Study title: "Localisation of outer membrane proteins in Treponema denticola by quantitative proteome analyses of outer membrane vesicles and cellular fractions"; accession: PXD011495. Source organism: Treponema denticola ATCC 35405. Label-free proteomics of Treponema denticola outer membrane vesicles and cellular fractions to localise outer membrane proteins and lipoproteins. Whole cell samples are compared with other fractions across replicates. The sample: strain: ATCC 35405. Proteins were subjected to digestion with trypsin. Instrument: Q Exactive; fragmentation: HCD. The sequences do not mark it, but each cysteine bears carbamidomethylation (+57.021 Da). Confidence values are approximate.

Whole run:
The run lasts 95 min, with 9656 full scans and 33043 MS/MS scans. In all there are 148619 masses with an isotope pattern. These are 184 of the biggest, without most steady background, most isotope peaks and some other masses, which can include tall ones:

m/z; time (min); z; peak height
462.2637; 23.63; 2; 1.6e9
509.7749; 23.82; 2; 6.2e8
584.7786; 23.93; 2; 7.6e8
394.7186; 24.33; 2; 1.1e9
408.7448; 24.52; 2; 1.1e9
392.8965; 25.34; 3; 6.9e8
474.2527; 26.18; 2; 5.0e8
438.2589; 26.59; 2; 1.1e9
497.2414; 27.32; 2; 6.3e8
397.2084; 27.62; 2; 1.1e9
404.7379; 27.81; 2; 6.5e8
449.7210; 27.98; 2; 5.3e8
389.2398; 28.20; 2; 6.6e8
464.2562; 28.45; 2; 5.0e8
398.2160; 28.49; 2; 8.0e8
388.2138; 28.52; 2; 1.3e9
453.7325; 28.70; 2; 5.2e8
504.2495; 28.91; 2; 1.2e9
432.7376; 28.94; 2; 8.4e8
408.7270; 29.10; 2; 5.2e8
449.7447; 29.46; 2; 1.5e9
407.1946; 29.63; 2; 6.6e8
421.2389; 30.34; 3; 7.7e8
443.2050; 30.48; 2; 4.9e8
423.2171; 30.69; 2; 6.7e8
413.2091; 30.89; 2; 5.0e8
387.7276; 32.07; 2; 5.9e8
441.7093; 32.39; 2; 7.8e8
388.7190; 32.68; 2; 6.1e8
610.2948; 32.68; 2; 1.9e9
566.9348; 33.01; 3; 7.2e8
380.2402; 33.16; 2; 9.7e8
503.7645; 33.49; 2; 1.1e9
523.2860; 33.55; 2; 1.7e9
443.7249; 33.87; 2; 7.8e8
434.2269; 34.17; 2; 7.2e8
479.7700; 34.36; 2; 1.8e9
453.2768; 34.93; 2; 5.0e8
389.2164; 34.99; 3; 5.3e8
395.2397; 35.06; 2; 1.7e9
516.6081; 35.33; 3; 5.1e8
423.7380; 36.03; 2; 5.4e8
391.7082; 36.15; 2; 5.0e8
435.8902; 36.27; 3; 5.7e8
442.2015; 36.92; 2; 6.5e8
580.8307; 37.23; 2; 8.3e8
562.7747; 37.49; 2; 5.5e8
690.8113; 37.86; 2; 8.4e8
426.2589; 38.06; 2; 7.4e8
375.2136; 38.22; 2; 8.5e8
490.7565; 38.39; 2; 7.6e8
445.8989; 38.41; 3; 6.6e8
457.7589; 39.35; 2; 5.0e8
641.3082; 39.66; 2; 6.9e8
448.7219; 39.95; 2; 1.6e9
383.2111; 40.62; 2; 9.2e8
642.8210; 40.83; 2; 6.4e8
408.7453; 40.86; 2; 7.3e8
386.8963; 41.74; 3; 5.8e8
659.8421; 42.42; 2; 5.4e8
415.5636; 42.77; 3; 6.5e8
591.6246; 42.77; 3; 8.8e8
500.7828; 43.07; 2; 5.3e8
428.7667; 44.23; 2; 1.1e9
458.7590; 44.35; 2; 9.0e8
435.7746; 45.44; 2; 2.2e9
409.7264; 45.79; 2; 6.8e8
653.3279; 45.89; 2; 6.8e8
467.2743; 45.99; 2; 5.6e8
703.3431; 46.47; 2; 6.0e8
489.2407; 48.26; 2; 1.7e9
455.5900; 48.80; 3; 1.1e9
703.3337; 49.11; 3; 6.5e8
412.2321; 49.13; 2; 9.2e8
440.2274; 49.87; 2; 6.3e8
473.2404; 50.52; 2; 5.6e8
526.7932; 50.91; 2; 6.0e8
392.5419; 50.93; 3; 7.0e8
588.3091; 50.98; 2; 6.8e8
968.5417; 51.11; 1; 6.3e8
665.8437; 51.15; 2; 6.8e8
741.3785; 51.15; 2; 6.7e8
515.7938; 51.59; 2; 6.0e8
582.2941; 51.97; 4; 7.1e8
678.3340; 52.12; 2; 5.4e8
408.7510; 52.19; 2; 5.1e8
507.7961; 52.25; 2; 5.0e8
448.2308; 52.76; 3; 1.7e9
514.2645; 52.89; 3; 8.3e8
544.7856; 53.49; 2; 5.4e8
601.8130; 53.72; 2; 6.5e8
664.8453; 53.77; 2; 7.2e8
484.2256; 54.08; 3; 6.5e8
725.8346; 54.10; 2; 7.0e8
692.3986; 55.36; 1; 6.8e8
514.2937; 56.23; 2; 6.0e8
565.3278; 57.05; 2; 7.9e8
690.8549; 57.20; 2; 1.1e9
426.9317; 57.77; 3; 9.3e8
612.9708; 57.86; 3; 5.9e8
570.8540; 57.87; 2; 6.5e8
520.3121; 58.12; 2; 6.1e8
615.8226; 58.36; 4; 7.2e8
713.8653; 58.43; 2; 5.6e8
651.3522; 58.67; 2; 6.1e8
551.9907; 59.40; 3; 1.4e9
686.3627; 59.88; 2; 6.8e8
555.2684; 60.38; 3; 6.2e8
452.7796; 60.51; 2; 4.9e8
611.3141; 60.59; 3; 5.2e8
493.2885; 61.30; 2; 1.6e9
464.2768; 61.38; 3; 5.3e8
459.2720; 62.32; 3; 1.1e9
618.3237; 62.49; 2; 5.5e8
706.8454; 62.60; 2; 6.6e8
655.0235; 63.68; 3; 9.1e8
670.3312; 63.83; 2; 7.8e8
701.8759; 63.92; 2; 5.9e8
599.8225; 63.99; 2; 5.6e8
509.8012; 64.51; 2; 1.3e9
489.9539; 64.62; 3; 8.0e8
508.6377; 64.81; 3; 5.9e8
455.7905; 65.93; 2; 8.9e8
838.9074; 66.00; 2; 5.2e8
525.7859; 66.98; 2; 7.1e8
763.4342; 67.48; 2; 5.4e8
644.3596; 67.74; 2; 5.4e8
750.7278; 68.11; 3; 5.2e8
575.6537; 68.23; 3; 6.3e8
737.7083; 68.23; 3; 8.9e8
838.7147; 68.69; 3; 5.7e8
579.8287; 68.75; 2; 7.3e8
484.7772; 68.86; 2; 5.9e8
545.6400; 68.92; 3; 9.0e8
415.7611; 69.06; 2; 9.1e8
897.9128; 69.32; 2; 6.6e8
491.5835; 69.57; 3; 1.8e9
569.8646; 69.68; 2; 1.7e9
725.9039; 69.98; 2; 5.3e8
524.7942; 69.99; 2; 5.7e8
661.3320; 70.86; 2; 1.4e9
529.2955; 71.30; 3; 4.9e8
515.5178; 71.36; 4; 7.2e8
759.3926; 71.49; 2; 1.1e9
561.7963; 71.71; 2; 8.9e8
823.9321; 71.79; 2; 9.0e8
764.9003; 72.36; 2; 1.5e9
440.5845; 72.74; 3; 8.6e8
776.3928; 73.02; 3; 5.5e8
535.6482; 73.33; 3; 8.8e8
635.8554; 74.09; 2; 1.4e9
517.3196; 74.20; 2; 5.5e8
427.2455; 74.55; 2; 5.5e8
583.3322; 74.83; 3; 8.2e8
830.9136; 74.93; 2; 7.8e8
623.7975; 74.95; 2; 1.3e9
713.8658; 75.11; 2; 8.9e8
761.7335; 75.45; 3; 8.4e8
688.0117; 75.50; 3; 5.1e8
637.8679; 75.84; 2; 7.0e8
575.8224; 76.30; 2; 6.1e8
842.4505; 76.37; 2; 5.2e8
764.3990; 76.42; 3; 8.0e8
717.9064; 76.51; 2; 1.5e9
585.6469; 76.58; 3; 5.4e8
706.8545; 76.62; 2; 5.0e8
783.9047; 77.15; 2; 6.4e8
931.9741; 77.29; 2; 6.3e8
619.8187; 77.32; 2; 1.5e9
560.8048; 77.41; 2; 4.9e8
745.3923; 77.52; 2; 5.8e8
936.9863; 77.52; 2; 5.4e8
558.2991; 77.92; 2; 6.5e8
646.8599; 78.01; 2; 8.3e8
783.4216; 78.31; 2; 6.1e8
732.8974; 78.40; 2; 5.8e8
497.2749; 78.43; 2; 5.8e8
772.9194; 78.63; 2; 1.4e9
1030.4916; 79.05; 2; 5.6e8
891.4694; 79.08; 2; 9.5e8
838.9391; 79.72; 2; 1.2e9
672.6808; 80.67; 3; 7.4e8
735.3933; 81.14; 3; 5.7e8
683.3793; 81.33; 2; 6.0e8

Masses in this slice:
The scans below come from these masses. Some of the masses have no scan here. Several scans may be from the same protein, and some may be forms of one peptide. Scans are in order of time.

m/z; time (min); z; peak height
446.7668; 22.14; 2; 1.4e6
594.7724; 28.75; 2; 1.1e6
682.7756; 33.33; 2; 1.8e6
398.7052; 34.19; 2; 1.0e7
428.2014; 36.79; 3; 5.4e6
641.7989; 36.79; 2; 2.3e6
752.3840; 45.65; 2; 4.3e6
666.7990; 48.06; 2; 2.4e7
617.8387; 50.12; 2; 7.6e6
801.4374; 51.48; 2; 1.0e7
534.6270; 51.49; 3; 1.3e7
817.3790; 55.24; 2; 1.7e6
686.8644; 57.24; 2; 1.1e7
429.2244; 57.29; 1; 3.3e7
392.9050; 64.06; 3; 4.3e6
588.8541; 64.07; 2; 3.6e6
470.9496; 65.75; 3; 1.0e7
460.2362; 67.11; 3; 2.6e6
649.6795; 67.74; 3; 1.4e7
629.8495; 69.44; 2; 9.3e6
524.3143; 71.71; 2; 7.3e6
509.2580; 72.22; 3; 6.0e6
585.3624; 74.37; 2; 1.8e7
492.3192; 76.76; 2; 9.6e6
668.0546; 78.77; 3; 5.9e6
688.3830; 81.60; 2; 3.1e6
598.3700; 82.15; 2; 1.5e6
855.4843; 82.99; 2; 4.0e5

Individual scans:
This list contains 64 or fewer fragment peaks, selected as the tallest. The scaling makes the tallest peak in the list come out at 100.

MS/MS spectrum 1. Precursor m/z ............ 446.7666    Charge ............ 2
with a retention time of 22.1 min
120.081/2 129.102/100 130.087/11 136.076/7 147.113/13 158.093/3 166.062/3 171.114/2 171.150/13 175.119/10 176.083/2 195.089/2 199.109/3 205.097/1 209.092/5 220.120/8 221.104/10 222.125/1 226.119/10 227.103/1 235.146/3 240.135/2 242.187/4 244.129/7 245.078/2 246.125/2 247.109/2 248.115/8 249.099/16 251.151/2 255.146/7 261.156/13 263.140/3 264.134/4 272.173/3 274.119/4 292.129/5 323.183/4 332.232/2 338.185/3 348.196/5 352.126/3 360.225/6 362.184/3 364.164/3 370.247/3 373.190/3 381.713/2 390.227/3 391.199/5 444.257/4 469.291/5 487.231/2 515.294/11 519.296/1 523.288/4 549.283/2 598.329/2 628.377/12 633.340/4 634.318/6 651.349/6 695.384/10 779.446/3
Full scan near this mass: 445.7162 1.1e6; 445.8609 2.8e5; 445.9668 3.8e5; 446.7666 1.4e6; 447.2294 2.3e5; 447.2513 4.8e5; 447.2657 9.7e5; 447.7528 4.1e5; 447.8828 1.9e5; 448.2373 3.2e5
Suggested sequence: LKQYVNK, probability 0.99
From: Uncharacterized protein (TDE_0160, Q73RD0)
Peak annotations:
129.10	y1-18
130.09	y1-17
136.08	Imm-Y
147.11	y1
242.19	b2
244.13	y2-17
261.16	y2
360.23	y3
370.25	b3
381.71	y6-17^2+
390.23	y6^2+
391.20	internal QYV
515.29	b4-18
519.30	internal KQYV
523.29	y4
634.32	y5-17
651.35	y5
779.45	y6

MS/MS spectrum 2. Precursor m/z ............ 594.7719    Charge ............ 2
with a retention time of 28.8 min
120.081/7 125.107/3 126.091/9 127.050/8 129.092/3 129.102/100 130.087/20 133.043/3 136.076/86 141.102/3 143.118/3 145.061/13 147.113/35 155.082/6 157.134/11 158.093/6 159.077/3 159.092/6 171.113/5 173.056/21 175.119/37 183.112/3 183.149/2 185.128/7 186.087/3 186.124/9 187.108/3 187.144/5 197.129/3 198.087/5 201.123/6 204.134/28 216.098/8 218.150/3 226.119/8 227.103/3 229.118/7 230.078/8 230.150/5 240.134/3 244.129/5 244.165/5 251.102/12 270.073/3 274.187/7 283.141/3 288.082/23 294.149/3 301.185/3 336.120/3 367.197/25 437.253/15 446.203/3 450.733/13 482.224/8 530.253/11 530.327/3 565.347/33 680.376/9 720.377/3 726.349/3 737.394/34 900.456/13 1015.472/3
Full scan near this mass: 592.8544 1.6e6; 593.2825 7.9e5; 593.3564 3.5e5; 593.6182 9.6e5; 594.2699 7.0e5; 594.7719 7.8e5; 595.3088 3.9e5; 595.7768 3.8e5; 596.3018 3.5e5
Suggested sequence: DGDYGDKYVR picked at isotope +1, probability 0.99
From: NAD glycohydrolase translocation F5/8 type C domain-containing protein (TDE_0262, Q73R30)
Peak annotations:
136.08	Imm-Y
145.06	a2
158.09	y1-17
173.06	b2
175.12	y1
244.13	internal DK
270.07	b3-18
274.19	y2
288.08	b3
336.12	internal GDY
437.25	y3
450.73	y7^2+
565.35	y4
680.38	y5
737.39	y6
900.46	y7

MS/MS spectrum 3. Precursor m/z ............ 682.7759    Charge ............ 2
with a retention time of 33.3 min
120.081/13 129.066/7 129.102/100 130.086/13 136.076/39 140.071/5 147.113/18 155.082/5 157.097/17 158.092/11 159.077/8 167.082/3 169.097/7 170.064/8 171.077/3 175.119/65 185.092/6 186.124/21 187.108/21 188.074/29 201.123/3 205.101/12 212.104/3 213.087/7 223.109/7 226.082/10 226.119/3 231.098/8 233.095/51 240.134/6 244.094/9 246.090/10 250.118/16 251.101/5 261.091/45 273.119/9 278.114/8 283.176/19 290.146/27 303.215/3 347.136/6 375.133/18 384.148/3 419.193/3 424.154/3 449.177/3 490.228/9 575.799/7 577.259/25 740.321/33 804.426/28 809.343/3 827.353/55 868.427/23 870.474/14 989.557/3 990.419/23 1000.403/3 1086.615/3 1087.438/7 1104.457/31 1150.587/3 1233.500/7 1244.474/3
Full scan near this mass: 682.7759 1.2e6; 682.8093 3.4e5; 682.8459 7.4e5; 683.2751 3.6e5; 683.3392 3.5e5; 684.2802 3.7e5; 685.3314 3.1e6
Suggested sequence: MENYSYSAEDR, probability 0.99
From: CDP-alcohol phosphatidyltransferase family protein (TDE_0021, Q73RR4)
Peak annotations:
136.08	Imm-Y
158.09	y1-17
159.08	internal SA
175.12	y1
223.11	internal YS-28
226.08	internal EN-18
233.10	a2
244.09	internal EN
250.12	internal NY-28
251.10	internal YS
261.09	b2
273.12	y2-17
278.11	internal NY
290.15	y2
347.14	a3
375.13	b3
419.19	y3
490.23	y4
577.26	y5
740.32	y6
809.34	y7-18
827.35	y7
990.42	y8
1087.44	y9-17
1104.46	y9
1233.50	y10

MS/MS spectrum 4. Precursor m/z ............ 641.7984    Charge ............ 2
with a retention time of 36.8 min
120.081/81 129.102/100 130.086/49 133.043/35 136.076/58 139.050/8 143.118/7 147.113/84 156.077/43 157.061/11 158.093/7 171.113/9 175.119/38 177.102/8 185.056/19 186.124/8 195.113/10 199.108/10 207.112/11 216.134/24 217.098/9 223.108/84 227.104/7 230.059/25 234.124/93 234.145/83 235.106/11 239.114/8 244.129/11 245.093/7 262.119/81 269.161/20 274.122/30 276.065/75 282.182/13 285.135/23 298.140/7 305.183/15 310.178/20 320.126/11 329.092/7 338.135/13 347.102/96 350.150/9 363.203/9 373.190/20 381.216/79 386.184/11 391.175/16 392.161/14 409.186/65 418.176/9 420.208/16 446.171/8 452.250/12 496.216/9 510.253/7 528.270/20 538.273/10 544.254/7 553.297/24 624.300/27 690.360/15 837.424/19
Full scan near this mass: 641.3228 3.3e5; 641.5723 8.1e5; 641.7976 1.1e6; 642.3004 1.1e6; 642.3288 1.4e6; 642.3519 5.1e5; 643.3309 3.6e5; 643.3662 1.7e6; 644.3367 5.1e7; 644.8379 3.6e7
Suggested sequence: CDAVFHTAAYK, probability 0.99
From: Capsular polysaccharide biosynthesis protein (TDE_0714, Q73PT2)
Peak annotations:
120.08	Imm-F
129.10	y1-18
130.09	y1-17
133.04	a1
136.08	Imm-Y
147.11	y1
244.13	internal TAA
276.07	b2
310.18	y2
329.09	b3-18
347.10	b3
363.20	y3-18
381.22	y3
386.18	internal FHT
418.18	a4
446.17	b4
452.25	y4
553.30	y5
690.36	y6
837.42	y7

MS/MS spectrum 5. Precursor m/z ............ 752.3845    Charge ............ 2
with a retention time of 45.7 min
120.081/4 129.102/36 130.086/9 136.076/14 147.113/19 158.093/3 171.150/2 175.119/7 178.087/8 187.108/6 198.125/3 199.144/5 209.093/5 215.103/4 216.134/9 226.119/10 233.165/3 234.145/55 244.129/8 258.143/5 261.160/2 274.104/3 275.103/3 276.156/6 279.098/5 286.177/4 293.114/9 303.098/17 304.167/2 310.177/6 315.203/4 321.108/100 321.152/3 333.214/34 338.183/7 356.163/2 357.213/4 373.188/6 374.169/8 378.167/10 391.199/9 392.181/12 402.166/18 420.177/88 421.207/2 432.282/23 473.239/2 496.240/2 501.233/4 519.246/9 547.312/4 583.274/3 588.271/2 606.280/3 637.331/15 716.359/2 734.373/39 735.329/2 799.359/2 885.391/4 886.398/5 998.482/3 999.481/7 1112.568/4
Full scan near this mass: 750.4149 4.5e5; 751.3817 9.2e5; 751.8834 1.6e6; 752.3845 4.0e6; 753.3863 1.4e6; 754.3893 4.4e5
Suggested sequence: DKFILSSQSGEYK picked at isotope +2, probability 0.99
From: DUF4340 domain-containing protein (TDE_2111, Q73KV6)
Peak annotations:
120.08	Imm-F
129.10	y1-18
130.09	y1-17
136.08	Imm-Y
147.11	y1
216.13	a2
226.12	b2-18
244.13	b2
310.18	y2
373.19	b3-18
374.17	b3-17
391.20	b3
421.21	y3-18
496.24	y4
583.27	y5
885.39	y8
886.40	y8 isotope
998.48	y9
999.48	y9 isotope

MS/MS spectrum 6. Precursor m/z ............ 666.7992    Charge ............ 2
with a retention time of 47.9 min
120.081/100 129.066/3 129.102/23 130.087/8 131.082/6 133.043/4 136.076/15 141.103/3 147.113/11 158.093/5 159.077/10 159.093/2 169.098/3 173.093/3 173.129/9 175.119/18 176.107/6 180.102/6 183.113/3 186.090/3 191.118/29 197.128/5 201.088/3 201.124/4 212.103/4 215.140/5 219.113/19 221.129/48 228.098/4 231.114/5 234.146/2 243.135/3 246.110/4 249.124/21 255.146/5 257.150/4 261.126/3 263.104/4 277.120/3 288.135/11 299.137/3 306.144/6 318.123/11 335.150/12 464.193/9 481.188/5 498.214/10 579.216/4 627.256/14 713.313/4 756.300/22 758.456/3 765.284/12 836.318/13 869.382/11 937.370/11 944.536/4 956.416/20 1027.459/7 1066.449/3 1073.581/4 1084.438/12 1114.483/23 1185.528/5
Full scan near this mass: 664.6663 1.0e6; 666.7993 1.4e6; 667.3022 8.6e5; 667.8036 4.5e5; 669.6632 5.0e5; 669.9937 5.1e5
Suggested sequence: FASASIEEYCR, probability 0.99
From: Uncharacterized protein (TDE_0160, Q73RD0)
Peak annotations:
120.08	Imm-F
131.08	internal AS-28
133.04	Imm-C(cam)
136.08	Imm-Y
158.09	y1-17
159.08	internal AS
173.13	internal SI-28
175.12	y1
183.11	internal SI-18
191.12	a2
201.12	internal SI
215.14	internal IE-28
219.11	b2
228.10	internal SAS-18
243.14	internal IE
246.11	internal SAS
288.14	b3-18
306.14	b3
318.12	y2-17
335.15	y2
481.19	y3-17
498.21	y3
627.26	y4
756.30	y5
869.38	y6
956.42	y7
1027.46	y8
1114.48	y9
1185.53	y10
Another precursor seems to contribute: TFFTAGEDECR, charge 2, m/z 666.78; its peaks: b2 249.12, y3 464.19, y4 579.22, y6 765.28, y7 836.32, y8 937.37, y9 1084.44

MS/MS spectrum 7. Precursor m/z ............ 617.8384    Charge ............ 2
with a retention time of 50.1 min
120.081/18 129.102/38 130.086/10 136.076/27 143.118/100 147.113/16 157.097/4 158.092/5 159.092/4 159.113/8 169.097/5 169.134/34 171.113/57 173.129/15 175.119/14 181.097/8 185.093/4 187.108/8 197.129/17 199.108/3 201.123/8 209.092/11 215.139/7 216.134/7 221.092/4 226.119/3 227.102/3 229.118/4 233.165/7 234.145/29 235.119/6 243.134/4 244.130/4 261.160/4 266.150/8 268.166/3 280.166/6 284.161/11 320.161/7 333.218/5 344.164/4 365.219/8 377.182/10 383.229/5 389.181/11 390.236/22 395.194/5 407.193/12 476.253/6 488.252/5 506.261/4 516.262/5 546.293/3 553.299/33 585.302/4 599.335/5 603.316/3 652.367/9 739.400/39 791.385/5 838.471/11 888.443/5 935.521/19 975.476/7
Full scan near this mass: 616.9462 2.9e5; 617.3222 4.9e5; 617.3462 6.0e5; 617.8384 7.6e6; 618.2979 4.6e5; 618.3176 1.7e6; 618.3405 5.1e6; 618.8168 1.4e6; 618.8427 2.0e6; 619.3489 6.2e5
Suggested sequence: AVEPVSVYGVSK, probability 0.99
From: Capsular polysaccharide biosynthesis protein (TDE_0714, Q73PT2)
Peak annotations:
129.10	y1-18
130.09	y1-17
136.08	Imm-Y
143.12	a2
147.11	y1
157.10	internal GV
159.11	internal VS-28
169.10	internal VS-18
169.13	internal PV-28
171.11	b2
187.11	internal VS
197.13	internal PV
199.11	internal EP-28
201.12	internal VE-28
209.09	internal EP-18
216.13	y2-18
221.09	internal YG
226.12	internal GVS-18
227.10	internal EP
229.12	internal VE
234.15	y2
244.13	internal GVS
266.15	internal PVS-18
284.16	internal PVS
320.16	internal VYG
333.22	y3
383.23	internal PVSV
390.24	y4
407.19	internal SVYG
553.30	y5
603.32	internal PVSVYG
652.37	y6
739.40	y7
838.47	y8
935.52	y9
Another precursor seems to contribute: IFSPSSAEIER, charge 2, m/z 618.32; its peaks: y1 175.12, b2 261.16, y4 546.29, y7 791.39, y8 888.44, y9 975.48

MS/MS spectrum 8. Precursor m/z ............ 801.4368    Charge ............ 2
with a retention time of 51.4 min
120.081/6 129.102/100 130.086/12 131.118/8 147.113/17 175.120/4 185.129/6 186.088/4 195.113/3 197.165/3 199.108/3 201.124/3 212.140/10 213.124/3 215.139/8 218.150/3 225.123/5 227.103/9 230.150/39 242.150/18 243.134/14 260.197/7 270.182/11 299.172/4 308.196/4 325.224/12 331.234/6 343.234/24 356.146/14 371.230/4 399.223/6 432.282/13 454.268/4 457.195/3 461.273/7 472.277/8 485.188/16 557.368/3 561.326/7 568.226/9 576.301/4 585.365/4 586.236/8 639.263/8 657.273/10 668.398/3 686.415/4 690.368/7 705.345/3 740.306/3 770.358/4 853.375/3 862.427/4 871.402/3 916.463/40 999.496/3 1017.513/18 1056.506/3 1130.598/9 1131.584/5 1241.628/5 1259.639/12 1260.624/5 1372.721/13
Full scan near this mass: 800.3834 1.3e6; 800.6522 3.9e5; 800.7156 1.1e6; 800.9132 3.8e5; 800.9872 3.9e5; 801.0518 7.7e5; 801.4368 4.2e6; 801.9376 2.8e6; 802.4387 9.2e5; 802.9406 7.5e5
Suggested sequence: TKIELTPEEETALK, probability 0.99
From: Uncharacterized protein (TDE_0160, Q73RD0)
Peak annotations:
129.10	y1-18
130.09	y1-17
147.11	y1
185.13	internal AL
199.11	internal TP
212.14	b2-18
213.12	b2-17
215.14	internal LT
225.12	internal IE-18
227.10	internal PE
230.15	b2
243.13	internal IE
260.20	y2
325.22	b3-18
331.23	y3
343.23	b3
356.15	internal PEE
371.23	internal KIE
432.28	y4
454.27	b4-18
457.20	internal TPEE
472.28	b4
485.19	internal PEEE
557.37	a5
561.33	y5
585.37	b5
586.24	internal PEEET
657.27	internal PEEETA
668.40	b6-18
686.42	b6
690.37	y6
916.46	y8
999.50	y9-18
1017.51	y9
1130.60	y10
1241.63	y11-18
1259.64	y11
1372.72	y12

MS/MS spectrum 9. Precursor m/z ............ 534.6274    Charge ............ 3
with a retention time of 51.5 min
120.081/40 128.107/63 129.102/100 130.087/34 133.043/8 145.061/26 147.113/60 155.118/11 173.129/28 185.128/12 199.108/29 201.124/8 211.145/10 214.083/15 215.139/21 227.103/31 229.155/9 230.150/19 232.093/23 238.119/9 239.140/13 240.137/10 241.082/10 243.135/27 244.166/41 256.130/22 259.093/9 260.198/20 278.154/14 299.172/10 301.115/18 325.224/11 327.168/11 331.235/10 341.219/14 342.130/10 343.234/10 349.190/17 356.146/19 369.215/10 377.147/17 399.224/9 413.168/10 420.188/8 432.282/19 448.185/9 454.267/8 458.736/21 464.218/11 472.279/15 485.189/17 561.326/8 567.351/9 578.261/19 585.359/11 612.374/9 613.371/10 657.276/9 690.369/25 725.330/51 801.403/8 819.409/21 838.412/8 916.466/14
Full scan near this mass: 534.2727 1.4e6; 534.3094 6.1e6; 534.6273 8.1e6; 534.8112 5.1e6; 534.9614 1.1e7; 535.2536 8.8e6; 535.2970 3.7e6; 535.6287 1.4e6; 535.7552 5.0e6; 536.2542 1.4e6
Same neutral mass as scan 8, in a different charge state and at about the same time. The peaks in common include that scan's b5, y1, y2, y3, y4, y5, y6 and y8.
Suggested sequence: TKIELTPEEETALK, probability 0.99
From: Uncharacterized protein (TDE_0160, Q73RD0)
Peak annotations:
129.10	y1-18
130.09	y1-17
147.11	y1
230.15	b2
260.20	y2
325.22	b3-18
331.24	y3
343.23	b3
356.15	internal PEE
432.28	y4
454.27	b4-18
458.74	y8^2+
472.28	b4
485.19	internal PEEE
561.33	y5
567.35	b5-18
585.36	b5
657.28	internal PEEETA
690.37	y6
801.40	y7-18
819.41	y7
916.47	y8

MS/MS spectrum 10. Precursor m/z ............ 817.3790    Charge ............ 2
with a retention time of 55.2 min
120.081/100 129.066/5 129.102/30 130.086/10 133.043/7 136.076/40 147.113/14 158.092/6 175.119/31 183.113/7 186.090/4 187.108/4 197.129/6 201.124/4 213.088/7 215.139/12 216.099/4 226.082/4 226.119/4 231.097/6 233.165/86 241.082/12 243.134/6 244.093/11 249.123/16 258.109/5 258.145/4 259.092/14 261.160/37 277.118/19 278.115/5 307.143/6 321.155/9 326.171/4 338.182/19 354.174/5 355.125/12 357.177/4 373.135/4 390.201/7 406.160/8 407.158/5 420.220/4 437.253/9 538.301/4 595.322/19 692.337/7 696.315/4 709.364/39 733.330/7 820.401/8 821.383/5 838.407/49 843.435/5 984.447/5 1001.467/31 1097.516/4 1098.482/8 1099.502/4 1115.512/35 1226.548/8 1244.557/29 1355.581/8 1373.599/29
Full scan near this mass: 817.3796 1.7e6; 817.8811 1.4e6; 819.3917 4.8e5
Suggested sequence: LFEENYENGTVYR, probability 0.99
From: NAD glycohydrolase translocation F5/8 type C domain-containing protein (TDE_0262, Q73R30)
Peak annotations:
120.08	Imm-F
136.08	Imm-Y
158.09	y1-17
175.12	y1
183.11	internal TV-18
201.12	internal TV
216.10	internal EN-28
226.08	internal EN-18
231.10	internal EE-28
233.17	a2
241.08	internal EE-18
244.09	internal EN
249.12	internal FE-28
258.15	internal GTV
259.09	internal EE
261.16	b2
277.12	internal FE
278.12	internal NY
321.16	y2-17
338.18	y2
355.13	internal EEN-18
373.14	internal EEN
390.20	b3
406.16	internal FEE
407.16	internal ENY
420.22	y3-17
437.25	y3
538.30	y4
595.32	y5
692.34	y6-17
709.36	y6
820.40	y7-18
821.38	y7-17
838.41	y7
984.45	y8-17
1001.47	y8
1098.48	y9-17
1115.51	y9
1226.55	y10-18
1244.56	y10
1355.58	y11-18
1373.60	y11

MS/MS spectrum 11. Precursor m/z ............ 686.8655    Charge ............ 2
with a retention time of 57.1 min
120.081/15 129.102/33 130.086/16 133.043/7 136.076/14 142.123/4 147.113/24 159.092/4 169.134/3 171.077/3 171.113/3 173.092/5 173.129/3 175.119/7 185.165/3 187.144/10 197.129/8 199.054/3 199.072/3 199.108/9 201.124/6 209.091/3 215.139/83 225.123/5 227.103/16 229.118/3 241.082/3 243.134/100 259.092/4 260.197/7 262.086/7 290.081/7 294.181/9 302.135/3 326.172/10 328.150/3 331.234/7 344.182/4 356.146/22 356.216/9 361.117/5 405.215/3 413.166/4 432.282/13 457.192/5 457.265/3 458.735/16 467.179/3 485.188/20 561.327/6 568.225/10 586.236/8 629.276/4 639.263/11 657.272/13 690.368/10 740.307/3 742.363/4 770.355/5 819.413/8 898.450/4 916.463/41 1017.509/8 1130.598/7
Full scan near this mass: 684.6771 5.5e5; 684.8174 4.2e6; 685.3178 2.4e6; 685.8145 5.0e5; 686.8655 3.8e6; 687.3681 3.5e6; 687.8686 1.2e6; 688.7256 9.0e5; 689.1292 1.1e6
Against scan 8, this peptide measures about 229.14 Da lighter. The peaks in common include that scan's y2, y3, y4, y5, y6, y8, y9 and y10. Moved by the same mass: scan 8's b4 to 243.13 (b2 here), b5 to 356.22 (b3 here), b6 to 457.27 (b4 here).
Suggested sequence: IELTPEEETALK, probability 0.99
From: Uncharacterized protein (TDE_0160, Q73RD0)
Peak annotations:
129.10	y1-18
130.09	y1-17
147.11	y1
171.11	internal TP-28
173.09	internal TA
199.11	internal TP
209.09	internal PE-18
215.14	a2
225.12	b2-18
227.10	internal PE
241.08	internal EE-18
243.13	b2
259.09	internal EE
260.20	y2
302.14	internal ETA
326.17	internal ELT-18
328.15	internal TPE
331.23	y3
344.18	internal ELT
356.15	internal PEE
356.22	b3
432.28	y4
457.19	internal TPEE
457.27	b4
458.74	y8^2+
485.19	internal PEEE
561.33	y5
586.24	internal PEEET
657.27	internal PEEETA
690.37	y6
819.41	y7
898.45	y8-18
916.46	y8
1017.51	y9
1130.60	y10

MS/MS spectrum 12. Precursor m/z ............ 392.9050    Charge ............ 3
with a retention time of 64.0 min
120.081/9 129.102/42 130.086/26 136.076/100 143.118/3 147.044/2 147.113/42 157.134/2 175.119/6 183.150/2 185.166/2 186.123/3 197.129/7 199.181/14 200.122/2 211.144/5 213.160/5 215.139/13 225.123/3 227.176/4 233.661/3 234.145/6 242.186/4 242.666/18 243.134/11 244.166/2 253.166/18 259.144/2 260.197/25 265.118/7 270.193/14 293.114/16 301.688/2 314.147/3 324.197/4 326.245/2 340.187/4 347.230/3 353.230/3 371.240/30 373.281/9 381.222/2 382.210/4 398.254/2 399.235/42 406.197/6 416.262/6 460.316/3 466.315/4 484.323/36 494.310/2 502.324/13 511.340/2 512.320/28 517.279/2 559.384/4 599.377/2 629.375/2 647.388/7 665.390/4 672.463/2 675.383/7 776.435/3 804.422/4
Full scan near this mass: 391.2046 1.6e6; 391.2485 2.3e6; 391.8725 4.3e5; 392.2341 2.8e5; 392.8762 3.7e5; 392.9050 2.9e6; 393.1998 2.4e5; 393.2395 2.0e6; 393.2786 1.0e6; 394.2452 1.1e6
Suggested sequence: LREIYELLK, probability 0.99
From: Capsular polysaccharide biosynthesis protein (TDE_0714, Q73PT2)
Peak annotations:
129.10	y1-18
130.09	y1-17
136.08	Imm-Y
147.11	y1
199.18	internal LL-28
200.12	b3^2+
215.14	internal EI-28
225.12	internal EI-18
227.18	internal LL
242.19	y2-18
243.13	internal EI
253.17	b2-17
260.20	y2
265.12	internal YE-28
270.19	b2
293.11	internal YE
371.24	a3
373.28	y3
381.22	b3-18
382.21	b3-17
399.24	b3
406.20	internal EIY
484.32	a4
494.31	b4-18
502.32	y4
512.32	b4
647.39	a5
665.39	y5
675.38	b5
776.44	a6
804.42	b6

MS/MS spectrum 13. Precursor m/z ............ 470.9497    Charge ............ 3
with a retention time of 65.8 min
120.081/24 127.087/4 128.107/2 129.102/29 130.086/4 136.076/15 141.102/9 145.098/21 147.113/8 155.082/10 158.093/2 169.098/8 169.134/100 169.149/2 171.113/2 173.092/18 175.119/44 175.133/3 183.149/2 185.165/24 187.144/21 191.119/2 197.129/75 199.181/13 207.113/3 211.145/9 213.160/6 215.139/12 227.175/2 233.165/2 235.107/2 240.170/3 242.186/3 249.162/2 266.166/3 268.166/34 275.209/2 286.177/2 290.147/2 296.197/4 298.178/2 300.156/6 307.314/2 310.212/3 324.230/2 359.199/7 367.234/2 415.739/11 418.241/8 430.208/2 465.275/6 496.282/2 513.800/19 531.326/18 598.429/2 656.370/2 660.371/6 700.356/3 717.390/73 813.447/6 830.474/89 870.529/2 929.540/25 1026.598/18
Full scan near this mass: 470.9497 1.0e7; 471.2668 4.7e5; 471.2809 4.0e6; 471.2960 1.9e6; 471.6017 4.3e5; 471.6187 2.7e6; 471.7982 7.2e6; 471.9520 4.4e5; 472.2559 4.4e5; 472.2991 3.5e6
Suggested sequence: ATIVPVIGELKDR, probability 0.99
From: Capsular polysaccharide biosynthesis protein (TDE_0714, Q73PT2)
Peak annotations:
145.10	a2
155.08	b2-18
158.09	y1-17
169.13	internal VP-28
171.11	internal IG
173.09	b2
175.12	y1
185.17	internal IV-28
187.14	internal TI-28
197.13	internal VP
213.16	internal IV
215.14	internal TI
242.19	internal LK
266.17	y4^2+
268.17	b3-18
286.18	b3
290.15	y2
296.20	internal VPV
300.16	internal IGE
310.21	internal IVP
359.20	y6^2+
367.23	b4-18
415.74	y7^2+
418.24	y3
465.28	y8^2+
513.80	y9^2+
531.33	y4
660.37	y5
700.36	y6-17
717.39	y6
813.45	y7-17
830.47	y7
929.54	y8
1026.60	y9

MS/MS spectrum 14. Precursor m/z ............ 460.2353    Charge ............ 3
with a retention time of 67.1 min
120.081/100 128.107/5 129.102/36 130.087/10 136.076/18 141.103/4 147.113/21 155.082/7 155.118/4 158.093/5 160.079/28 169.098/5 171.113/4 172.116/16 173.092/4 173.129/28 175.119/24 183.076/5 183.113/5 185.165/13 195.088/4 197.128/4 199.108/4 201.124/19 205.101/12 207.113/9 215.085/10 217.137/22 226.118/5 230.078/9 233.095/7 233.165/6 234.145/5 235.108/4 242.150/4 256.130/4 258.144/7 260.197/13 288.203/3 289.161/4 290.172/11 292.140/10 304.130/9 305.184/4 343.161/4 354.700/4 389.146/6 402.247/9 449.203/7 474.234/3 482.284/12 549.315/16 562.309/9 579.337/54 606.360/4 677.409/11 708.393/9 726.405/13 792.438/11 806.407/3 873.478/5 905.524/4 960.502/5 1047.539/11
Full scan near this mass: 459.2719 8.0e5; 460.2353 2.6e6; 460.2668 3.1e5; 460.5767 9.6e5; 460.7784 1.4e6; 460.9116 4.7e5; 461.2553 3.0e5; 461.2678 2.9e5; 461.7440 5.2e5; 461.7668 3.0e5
Suggested sequence: MTVSSFFPGHIR, probability 0.99
From: Uncharacterized protein (TDE_0474, Q73QG9)
Peak annotations:
120.08	Imm-F
158.09	y1-17
175.12	y1
205.10	a2
215.09	b2-18
233.10	b2
288.20	y2
290.17	y5^2+
292.14	internal PGH
482.28	y4
562.31	y5-17
579.34	y5
726.41	y6
873.48	y7
960.50	y8
1047.54	y9

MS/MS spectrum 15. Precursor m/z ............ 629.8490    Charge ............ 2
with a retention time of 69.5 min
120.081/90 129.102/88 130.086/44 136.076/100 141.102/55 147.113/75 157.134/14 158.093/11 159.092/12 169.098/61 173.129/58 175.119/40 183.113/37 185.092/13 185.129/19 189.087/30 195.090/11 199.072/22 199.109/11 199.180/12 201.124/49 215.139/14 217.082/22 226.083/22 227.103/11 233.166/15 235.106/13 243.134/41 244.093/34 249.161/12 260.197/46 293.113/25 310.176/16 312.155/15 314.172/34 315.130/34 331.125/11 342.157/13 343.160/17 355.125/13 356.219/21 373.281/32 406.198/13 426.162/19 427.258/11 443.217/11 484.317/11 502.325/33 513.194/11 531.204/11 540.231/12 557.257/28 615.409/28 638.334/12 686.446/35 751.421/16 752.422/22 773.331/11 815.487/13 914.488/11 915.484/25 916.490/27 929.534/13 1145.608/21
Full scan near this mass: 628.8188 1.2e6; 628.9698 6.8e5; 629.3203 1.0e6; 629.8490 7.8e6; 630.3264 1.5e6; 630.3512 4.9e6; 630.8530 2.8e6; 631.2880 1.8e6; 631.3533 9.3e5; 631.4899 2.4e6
Suggested sequence: ISENEALEILK, probability 0.99
From: Membrane protein, putative (TDE_0712, Q73PT4)
Peak annotations:
129.10	y1-18
130.09	y1-17
147.11	y1
173.13	a2
183.11	b2-18
201.12	b2
260.20	y2
312.16	b3-18
314.17	internal EAL
315.13	internal NEA
331.13	internal SEN
356.22	internal LEI
373.28	y3
427.26	internal ALEI
443.22	internal EALE
484.32	y4-18
502.33	y4
615.41	y5
686.45	y6
815.49	y7
929.53	y8
1145.61	y10

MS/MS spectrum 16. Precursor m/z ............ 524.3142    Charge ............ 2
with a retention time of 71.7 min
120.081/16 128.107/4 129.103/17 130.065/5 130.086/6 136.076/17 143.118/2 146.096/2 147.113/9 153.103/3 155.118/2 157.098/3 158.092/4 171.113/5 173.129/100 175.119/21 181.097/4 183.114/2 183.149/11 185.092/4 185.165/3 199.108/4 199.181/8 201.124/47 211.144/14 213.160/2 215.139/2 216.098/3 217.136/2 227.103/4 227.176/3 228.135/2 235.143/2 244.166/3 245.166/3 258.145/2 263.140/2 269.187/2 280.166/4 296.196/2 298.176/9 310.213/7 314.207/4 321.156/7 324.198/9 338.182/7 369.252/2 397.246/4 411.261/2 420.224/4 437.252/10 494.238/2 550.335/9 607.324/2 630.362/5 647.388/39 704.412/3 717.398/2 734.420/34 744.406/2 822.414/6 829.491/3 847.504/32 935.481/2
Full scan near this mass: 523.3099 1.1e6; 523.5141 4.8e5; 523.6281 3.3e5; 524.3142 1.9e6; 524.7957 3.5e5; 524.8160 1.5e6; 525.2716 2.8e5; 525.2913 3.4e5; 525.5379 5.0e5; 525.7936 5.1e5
Suggested sequence: SLLSPLVYR, probability 0.99
From: CDP-alcohol phosphatidyltransferase family protein (TDE_0021, Q73RR4)
Peak annotations:
136.08	Imm-Y
157.10	internal SP-28
158.09	y1-17
173.13	a2
175.12	y1
183.11	b2-18
183.15	internal PL-28
185.09	internal SP
185.17	internal LV-28
199.18	internal LL-28
201.12	b2
211.14	internal PL
213.16	internal LV
227.18	internal LL
235.14	internal VY-28
263.14	internal VY
280.17	internal LSP-18
296.20	b3-18
298.18	internal LSP
310.21	internal PLV
314.21	b3
321.16	y2-17
324.20	y5^2+
338.18	y2
397.25	internal SPLV
411.26	internal LLSP
420.22	y3-17
437.25	y3
550.34	y4
630.36	y5-17
647.39	y5
717.40	y6-17
734.42	y6
829.49	y7-18
847.50	y7

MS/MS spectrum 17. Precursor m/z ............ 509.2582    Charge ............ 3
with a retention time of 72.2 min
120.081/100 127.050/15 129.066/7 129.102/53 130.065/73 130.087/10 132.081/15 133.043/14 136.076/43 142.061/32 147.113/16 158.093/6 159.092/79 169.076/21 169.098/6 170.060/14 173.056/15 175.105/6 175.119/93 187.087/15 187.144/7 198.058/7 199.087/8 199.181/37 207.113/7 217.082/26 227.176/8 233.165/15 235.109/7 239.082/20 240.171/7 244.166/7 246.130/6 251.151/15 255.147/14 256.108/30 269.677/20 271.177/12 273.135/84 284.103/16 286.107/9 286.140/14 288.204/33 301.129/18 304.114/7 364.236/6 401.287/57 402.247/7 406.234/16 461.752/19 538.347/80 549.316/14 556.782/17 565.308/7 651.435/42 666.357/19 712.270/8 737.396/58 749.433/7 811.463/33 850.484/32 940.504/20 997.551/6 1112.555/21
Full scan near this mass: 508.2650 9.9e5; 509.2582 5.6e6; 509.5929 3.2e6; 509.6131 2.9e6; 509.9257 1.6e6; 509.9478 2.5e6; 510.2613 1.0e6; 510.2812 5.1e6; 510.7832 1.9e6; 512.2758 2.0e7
Suggested sequence: NWLGDECLHLIR, probability 0.98
From: NAD glycohydrolase translocation F5/8 type C domain-containing protein (TDE_0262, Q73R30)
Peak annotations:
133.04	Imm-C(cam)
158.09	y1-17
159.09	Imm-W
173.06	internal GD
175.12	y1
199.18	internal LI-28
227.18	internal LI
251.15	internal LH
269.68	y4^2+
271.18	y2-17
273.14	a2
284.10	b2-17
286.14	internal LGD
288.20	y2
301.13	b2
364.24	internal LHL
401.29	y3
406.23	y6^2+
461.75	y7-18^2+
538.35	y4
556.78	y9^2+
651.44	y5
811.46	y6
940.50	y7
1112.56	y9

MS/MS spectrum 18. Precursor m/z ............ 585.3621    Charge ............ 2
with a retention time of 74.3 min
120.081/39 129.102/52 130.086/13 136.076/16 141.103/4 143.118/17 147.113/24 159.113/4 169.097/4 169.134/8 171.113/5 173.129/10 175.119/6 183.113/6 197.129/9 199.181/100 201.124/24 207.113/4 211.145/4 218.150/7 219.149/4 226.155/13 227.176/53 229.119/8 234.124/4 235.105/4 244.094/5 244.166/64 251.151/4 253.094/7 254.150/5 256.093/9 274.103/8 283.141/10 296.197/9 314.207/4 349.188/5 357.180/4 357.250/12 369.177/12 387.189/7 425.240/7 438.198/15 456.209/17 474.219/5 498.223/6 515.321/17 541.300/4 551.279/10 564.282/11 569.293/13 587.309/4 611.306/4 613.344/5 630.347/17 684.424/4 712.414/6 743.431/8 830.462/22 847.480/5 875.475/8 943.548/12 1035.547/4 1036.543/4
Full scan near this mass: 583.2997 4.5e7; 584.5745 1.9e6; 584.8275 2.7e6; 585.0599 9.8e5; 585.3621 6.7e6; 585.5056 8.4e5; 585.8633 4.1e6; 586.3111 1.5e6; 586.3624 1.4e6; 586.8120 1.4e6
Suggested sequence: ILISIDGTLPK, probability 0.99
From: Uncharacterized protein (TDE_0160, Q73RD0)
Peak annotations:
129.10	y1-18
130.09	y1-17
147.11	y1
173.13	internal IS-28
183.11	internal IS-18
199.18	a2
201.12	internal IS
211.15	internal LP
226.16	y2-18
227.18	b2
229.12	internal ID
244.17	y2
256.09	internal DGT-18
274.10	internal DGT
296.20	internal LIS-18
314.21	internal LIS
357.25	y3
387.19	internal IDGT
515.32	y5
630.35	y6
743.43	y7
830.46	y8
943.55	y9

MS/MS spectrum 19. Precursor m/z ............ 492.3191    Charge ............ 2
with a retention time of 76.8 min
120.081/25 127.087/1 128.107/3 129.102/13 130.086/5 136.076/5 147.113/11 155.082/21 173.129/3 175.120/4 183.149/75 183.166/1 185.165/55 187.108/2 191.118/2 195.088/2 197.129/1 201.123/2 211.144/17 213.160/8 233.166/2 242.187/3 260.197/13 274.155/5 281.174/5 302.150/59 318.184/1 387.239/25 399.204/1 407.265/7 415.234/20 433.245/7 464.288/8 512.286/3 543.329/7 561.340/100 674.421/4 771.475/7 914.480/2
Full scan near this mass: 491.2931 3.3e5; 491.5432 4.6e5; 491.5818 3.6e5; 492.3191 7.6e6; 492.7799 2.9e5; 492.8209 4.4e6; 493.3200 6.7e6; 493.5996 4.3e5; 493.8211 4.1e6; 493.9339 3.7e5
Suggested sequence: LVPIPGFLK, probability 0.99
From: Putative Se/S carrier protein-like domain-containing protein (TDE_0391, Q73QQ2)
Peak annotations:
120.08	Imm-F
127.09	internal PG-28
129.10	y1-18
130.09	y1-17
147.11	y1
155.08	internal PG
183.15	internal PI-28
185.17	a2
197.13	internal VP
211.14	internal PI
213.16	b2
242.19	y2-18
260.20	y2
281.17	y5^2+
302.15	internal PGF
318.18	internal GFL
407.27	y3
415.23	internal IPGF
464.29	y4
512.29	internal PIPGF
561.34	y5
674.42	y6
771.48	y7

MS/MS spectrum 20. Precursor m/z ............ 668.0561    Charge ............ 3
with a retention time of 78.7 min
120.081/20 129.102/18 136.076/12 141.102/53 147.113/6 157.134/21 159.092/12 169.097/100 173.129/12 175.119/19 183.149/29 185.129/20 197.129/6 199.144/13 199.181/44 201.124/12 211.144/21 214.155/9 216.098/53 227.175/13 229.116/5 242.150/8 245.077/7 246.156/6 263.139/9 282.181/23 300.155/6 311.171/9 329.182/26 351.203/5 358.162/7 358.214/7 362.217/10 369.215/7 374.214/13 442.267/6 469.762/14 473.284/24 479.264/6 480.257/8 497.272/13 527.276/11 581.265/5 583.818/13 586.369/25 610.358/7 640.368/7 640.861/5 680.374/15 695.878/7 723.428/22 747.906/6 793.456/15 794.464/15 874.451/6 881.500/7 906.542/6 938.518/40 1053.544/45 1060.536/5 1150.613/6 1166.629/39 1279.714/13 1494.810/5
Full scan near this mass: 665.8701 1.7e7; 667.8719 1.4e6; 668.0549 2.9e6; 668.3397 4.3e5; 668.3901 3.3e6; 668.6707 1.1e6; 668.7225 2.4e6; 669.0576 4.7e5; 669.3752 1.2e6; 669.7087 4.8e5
Suggested sequence: LLPAISQIIDGSAHLVQAR, probability 0.99
From: Capsular polysaccharide biosynthesis protein (TDE_0714, Q73PT2)
Peak annotations:
175.12	y1
199.18	a2
216.10	internal GSA
227.18	b2
246.16	y2
282.18	internal LPA
311.17	internal ISQ-18
329.18	internal ISQ
362.22	y6^2+
369.22	internal PAIS
374.21	y3
442.27	internal ISQI
469.76	y9^2+
473.28	y4
497.27	internal PAISQ
527.28	y10^2+
583.82	y11^2+
586.37	y5
610.36	internal PAISQI
695.88	y13-17^2+
747.91	y14^2+
794.46	y7
881.50	y8
938.52	y9
1053.54	y10
1166.63	y11
1494.81	y14
Another precursor seems to contribute: ALDELISLGFTR, charge 2, m/z 667.87; its peaks: b2 185.13, b3 300.16, y4 480.26, y6 680.37, y7 793.46, y8 906.54, y10 1150.61

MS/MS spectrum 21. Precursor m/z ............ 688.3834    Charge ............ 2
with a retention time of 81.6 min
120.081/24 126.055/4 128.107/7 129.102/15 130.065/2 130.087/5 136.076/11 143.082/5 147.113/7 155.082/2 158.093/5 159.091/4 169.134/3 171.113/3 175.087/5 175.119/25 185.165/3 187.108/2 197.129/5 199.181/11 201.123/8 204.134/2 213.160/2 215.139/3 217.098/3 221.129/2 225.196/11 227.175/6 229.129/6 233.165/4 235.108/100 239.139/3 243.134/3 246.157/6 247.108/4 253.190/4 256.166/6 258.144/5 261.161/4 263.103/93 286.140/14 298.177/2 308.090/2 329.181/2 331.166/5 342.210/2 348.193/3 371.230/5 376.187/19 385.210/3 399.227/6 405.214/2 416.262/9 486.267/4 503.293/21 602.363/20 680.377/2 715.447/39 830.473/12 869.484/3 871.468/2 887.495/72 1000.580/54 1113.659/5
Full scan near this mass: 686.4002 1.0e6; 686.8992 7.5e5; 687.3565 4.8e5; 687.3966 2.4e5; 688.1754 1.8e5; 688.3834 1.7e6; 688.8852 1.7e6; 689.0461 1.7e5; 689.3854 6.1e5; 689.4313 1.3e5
Suggested sequence: DFILGDLVSGIAR, probability 0.99
From: Membrane protein, putative (TDE_0712, Q73PT4)
Peak annotations:
120.08	Imm-F
158.09	y1-17
171.11	internal LG
175.12	y1
185.17	internal LV-28
187.11	internal VS
199.18	internal IL-28
213.16	internal LV
227.18	internal IL
229.13	y2-17
233.17	internal FI-28
235.11	a2
246.16	y2
258.14	internal SGI
261.16	internal FI
263.10	b2
286.14	internal LGD
329.18	internal SGIA
342.21	y3-17
348.19	a3
376.19	b3
385.21	internal GDLV
399.23	internal ILGD
416.26	y4
486.27	y5-17
503.29	y5
602.36	y6
715.45	y7
830.47	y8
869.48	y9-18
887.50	y9
1000.58	y10
1113.66	y11

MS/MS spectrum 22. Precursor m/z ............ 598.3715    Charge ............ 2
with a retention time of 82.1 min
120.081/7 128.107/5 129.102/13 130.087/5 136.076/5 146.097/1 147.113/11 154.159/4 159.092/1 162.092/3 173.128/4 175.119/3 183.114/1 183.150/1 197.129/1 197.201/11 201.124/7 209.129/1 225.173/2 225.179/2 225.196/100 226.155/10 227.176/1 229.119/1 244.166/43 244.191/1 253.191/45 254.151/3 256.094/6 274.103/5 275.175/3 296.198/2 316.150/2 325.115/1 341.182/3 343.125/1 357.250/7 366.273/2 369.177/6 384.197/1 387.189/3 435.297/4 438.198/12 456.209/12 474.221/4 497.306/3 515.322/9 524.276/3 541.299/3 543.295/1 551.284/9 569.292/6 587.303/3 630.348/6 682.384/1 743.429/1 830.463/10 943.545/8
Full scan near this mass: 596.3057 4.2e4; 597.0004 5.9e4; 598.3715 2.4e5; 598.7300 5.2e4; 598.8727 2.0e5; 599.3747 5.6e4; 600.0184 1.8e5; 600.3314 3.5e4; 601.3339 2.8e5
Compared with scan 18, the neutral mass is about 26.02 Da heavier. Recurring here: scan 18's y1, y2, y3, y5, y6, y7, y8 and y9. Moved by the same mass: that scan's b2 to 253.19.
Suggested sequence: [Delta:H(2)C(2)]-ILISIDGTLPK, probability 0.90
From: Uncharacterized protein (TDE_0160, Q73RD0)
Peak annotations:
129.10	y1-18
130.09	y1-17
147.11	y1
173.13	internal IS-28
183.11	internal IS-18
201.12	internal IS
225.20	a2
226.16	y2-18
227.18	internal LI
229.12	internal ID
244.17	y2
253.19	b2
256.09	internal DGT-18
274.10	internal DGT
316.15	internal SID
357.25	y3
366.27	b3
387.19	internal IDGT
435.30	b4-18
497.31	y5-18
515.32	y5
630.35	y6
743.43	y7
830.46	y8
943.55	y9

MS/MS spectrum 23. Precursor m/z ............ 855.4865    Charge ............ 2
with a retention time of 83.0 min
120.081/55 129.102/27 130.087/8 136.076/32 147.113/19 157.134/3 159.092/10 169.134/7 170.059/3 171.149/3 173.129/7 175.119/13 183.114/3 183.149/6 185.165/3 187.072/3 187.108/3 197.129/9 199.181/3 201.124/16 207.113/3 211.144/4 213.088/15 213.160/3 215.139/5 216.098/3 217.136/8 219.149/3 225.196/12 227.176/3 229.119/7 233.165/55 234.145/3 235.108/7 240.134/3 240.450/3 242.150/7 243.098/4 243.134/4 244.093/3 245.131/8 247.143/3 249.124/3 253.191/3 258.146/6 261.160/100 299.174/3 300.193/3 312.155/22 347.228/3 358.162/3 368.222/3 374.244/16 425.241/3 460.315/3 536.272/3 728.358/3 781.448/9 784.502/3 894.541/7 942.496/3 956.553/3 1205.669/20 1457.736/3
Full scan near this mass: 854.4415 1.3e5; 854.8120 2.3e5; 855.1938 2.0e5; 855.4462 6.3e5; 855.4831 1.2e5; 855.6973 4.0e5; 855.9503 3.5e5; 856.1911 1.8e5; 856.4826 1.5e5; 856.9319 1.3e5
Suggested sequence: IFIMPDVLSSFLTVK, probability 0.99
From: DUF4340 domain-containing protein (TDE_2111, Q73KV6)
Peak annotations:
120.08	Imm-F
129.10	y1-18
130.09	y1-17
147.11	y1
173.13	internal LS-28
183.11	internal LS-18
185.17	internal VL-28
197.13	internal LT-18
201.12	internal LS
207.11	internal SF-28
213.09	internal PD
213.16	internal VL
215.14	internal LT
217.14	internal IM-28
233.17	a2
235.11	internal SF
245.13	internal IM
261.16	b2
300.19	internal VLS
312.16	internal PDV
347.23	y3
374.24	b3
425.24	internal PDVL
460.32	y4
781.45	y7
894.54	y8
1205.67	y11

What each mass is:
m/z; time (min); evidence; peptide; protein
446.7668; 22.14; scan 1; LKQYVNK; Uncharacterized protein (Q73RD0)
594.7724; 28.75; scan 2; DGDYGDKYVR picked at isotope +1; NAD glycohydrolase translocation F5/8 type C domain-containing protein (Q73R30)
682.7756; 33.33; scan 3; MENYSYSAEDR; CDP-alcohol phosphatidyltransferase family protein (Q73RR4)
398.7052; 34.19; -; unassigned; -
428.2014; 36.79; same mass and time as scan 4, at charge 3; CDAVFHTAAYK; Capsular polysaccharide biosynthesis protein (Q73PT2)
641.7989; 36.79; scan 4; CDAVFHTAAYK; Capsular polysaccharide biosynthesis protein (Q73PT2)
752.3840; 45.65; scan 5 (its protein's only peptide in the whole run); DKFILSSQSGEYK picked at isotope +2; DUF4340 domain-containing protein (Q73KV6) (rests on one peptide)
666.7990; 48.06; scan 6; FASASIEEYCR; Uncharacterized protein (Q73RD0)
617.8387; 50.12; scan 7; AVEPVSVYGVSK; Capsular polysaccharide biosynthesis protein (Q73PT2)
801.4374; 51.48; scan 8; TKIELTPEEETALK; Uncharacterized protein (Q73RD0)
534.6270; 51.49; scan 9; TKIELTPEEETALK; Uncharacterized protein (Q73RD0)
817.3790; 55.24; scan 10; LFEENYENGTVYR; NAD glycohydrolase translocation F5/8 type C domain-containing protein (Q73R30)
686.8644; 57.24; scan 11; IELTPEEETALK; Uncharacterized protein (Q73RD0)
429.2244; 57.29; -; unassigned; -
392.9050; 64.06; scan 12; LREIYELLK; Capsular polysaccharide biosynthesis protein (Q73PT2)
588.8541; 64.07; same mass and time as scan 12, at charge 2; LREIYELLK; Capsular polysaccharide biosynthesis protein (Q73PT2)
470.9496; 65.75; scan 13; ATIVPVIGELKDR; Capsular polysaccharide biosynthesis protein (Q73PT2)
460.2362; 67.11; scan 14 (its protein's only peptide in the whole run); MTVSSFFPGHIR; Uncharacterized protein (Q73QG9) (rests on one peptide)
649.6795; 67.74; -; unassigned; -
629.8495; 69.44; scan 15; ISENEALEILK; Membrane protein, putative (Q73PT4)
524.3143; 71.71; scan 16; SLLSPLVYR; CDP-alcohol phosphatidyltransferase family protein (Q73RR4)
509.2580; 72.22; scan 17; NWLGDECLHLIR; NAD glycohydrolase translocation F5/8 type C domain-containing protein (Q73R30)
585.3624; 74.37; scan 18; ILISIDGTLPK; Uncharacterized protein (Q73RD0)
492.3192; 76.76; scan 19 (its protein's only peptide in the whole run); LVPIPGFLK; Putative Se/S carrier protein-like domain-containing protein (Q73QQ2) (rests on one peptide)
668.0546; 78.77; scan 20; LLPAISQIIDGSAHLVQAR; Capsular polysaccharide biosynthesis protein (Q73PT2)
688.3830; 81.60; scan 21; DFILGDLVSGIAR; Membrane protein, putative (Q73PT4)
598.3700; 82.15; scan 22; [Delta:H(2)C(2)]-ILISIDGTLPK; Uncharacterized protein (Q73RD0)
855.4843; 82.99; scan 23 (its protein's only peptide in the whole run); IFIMPDVLSSFLTVK; DUF4340 domain-containing protein (Q73KV6) (rests on one peptide)

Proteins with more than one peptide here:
- Scans 1, 6, 8, 9, 11, 18 and 22: 5 peptides of Uncharacterized protein (TDE_0160, Q73RD0). These scans cover residues 5-18, 28-45 and 146-156 of its 183 residues.
- Scans 2, 10 and 17: 3 peptides of NAD glycohydrolase translocation F5/8 type C domain-containing protein (TDE_0262, Q73R30). These scans cover residues 54-76 and 199-210 of its 357 residues.
- Scans 3 and 16: 2 peptides of CDP-alcohol phosphatidyltransferase family protein (TDE_0021, Q73RR4). These scans cover residues 1-20 of its 333 residues.
- Scans 4, 7, 12, 13 and 20: 5 peptides of Capsular polysaccharide biosynthesis protein (TDE_0714, Q73PT2). These scans cover residues 87-95, 104-122, 205-217, 229-239 and 282-293 of its 495 residues.
- Scans 5 and 23: 2 peptides of DUF4340 domain-containing protein (TDE_2111, Q73KV6). These scans cover residues 77-89 and 166-180 of its 304 residues.
- Scans 15 and 21: 2 peptides of Membrane protein, putative (TDE_0712, Q73PT4). These scans cover residues 101-111 and 220-232 of its 260 residues.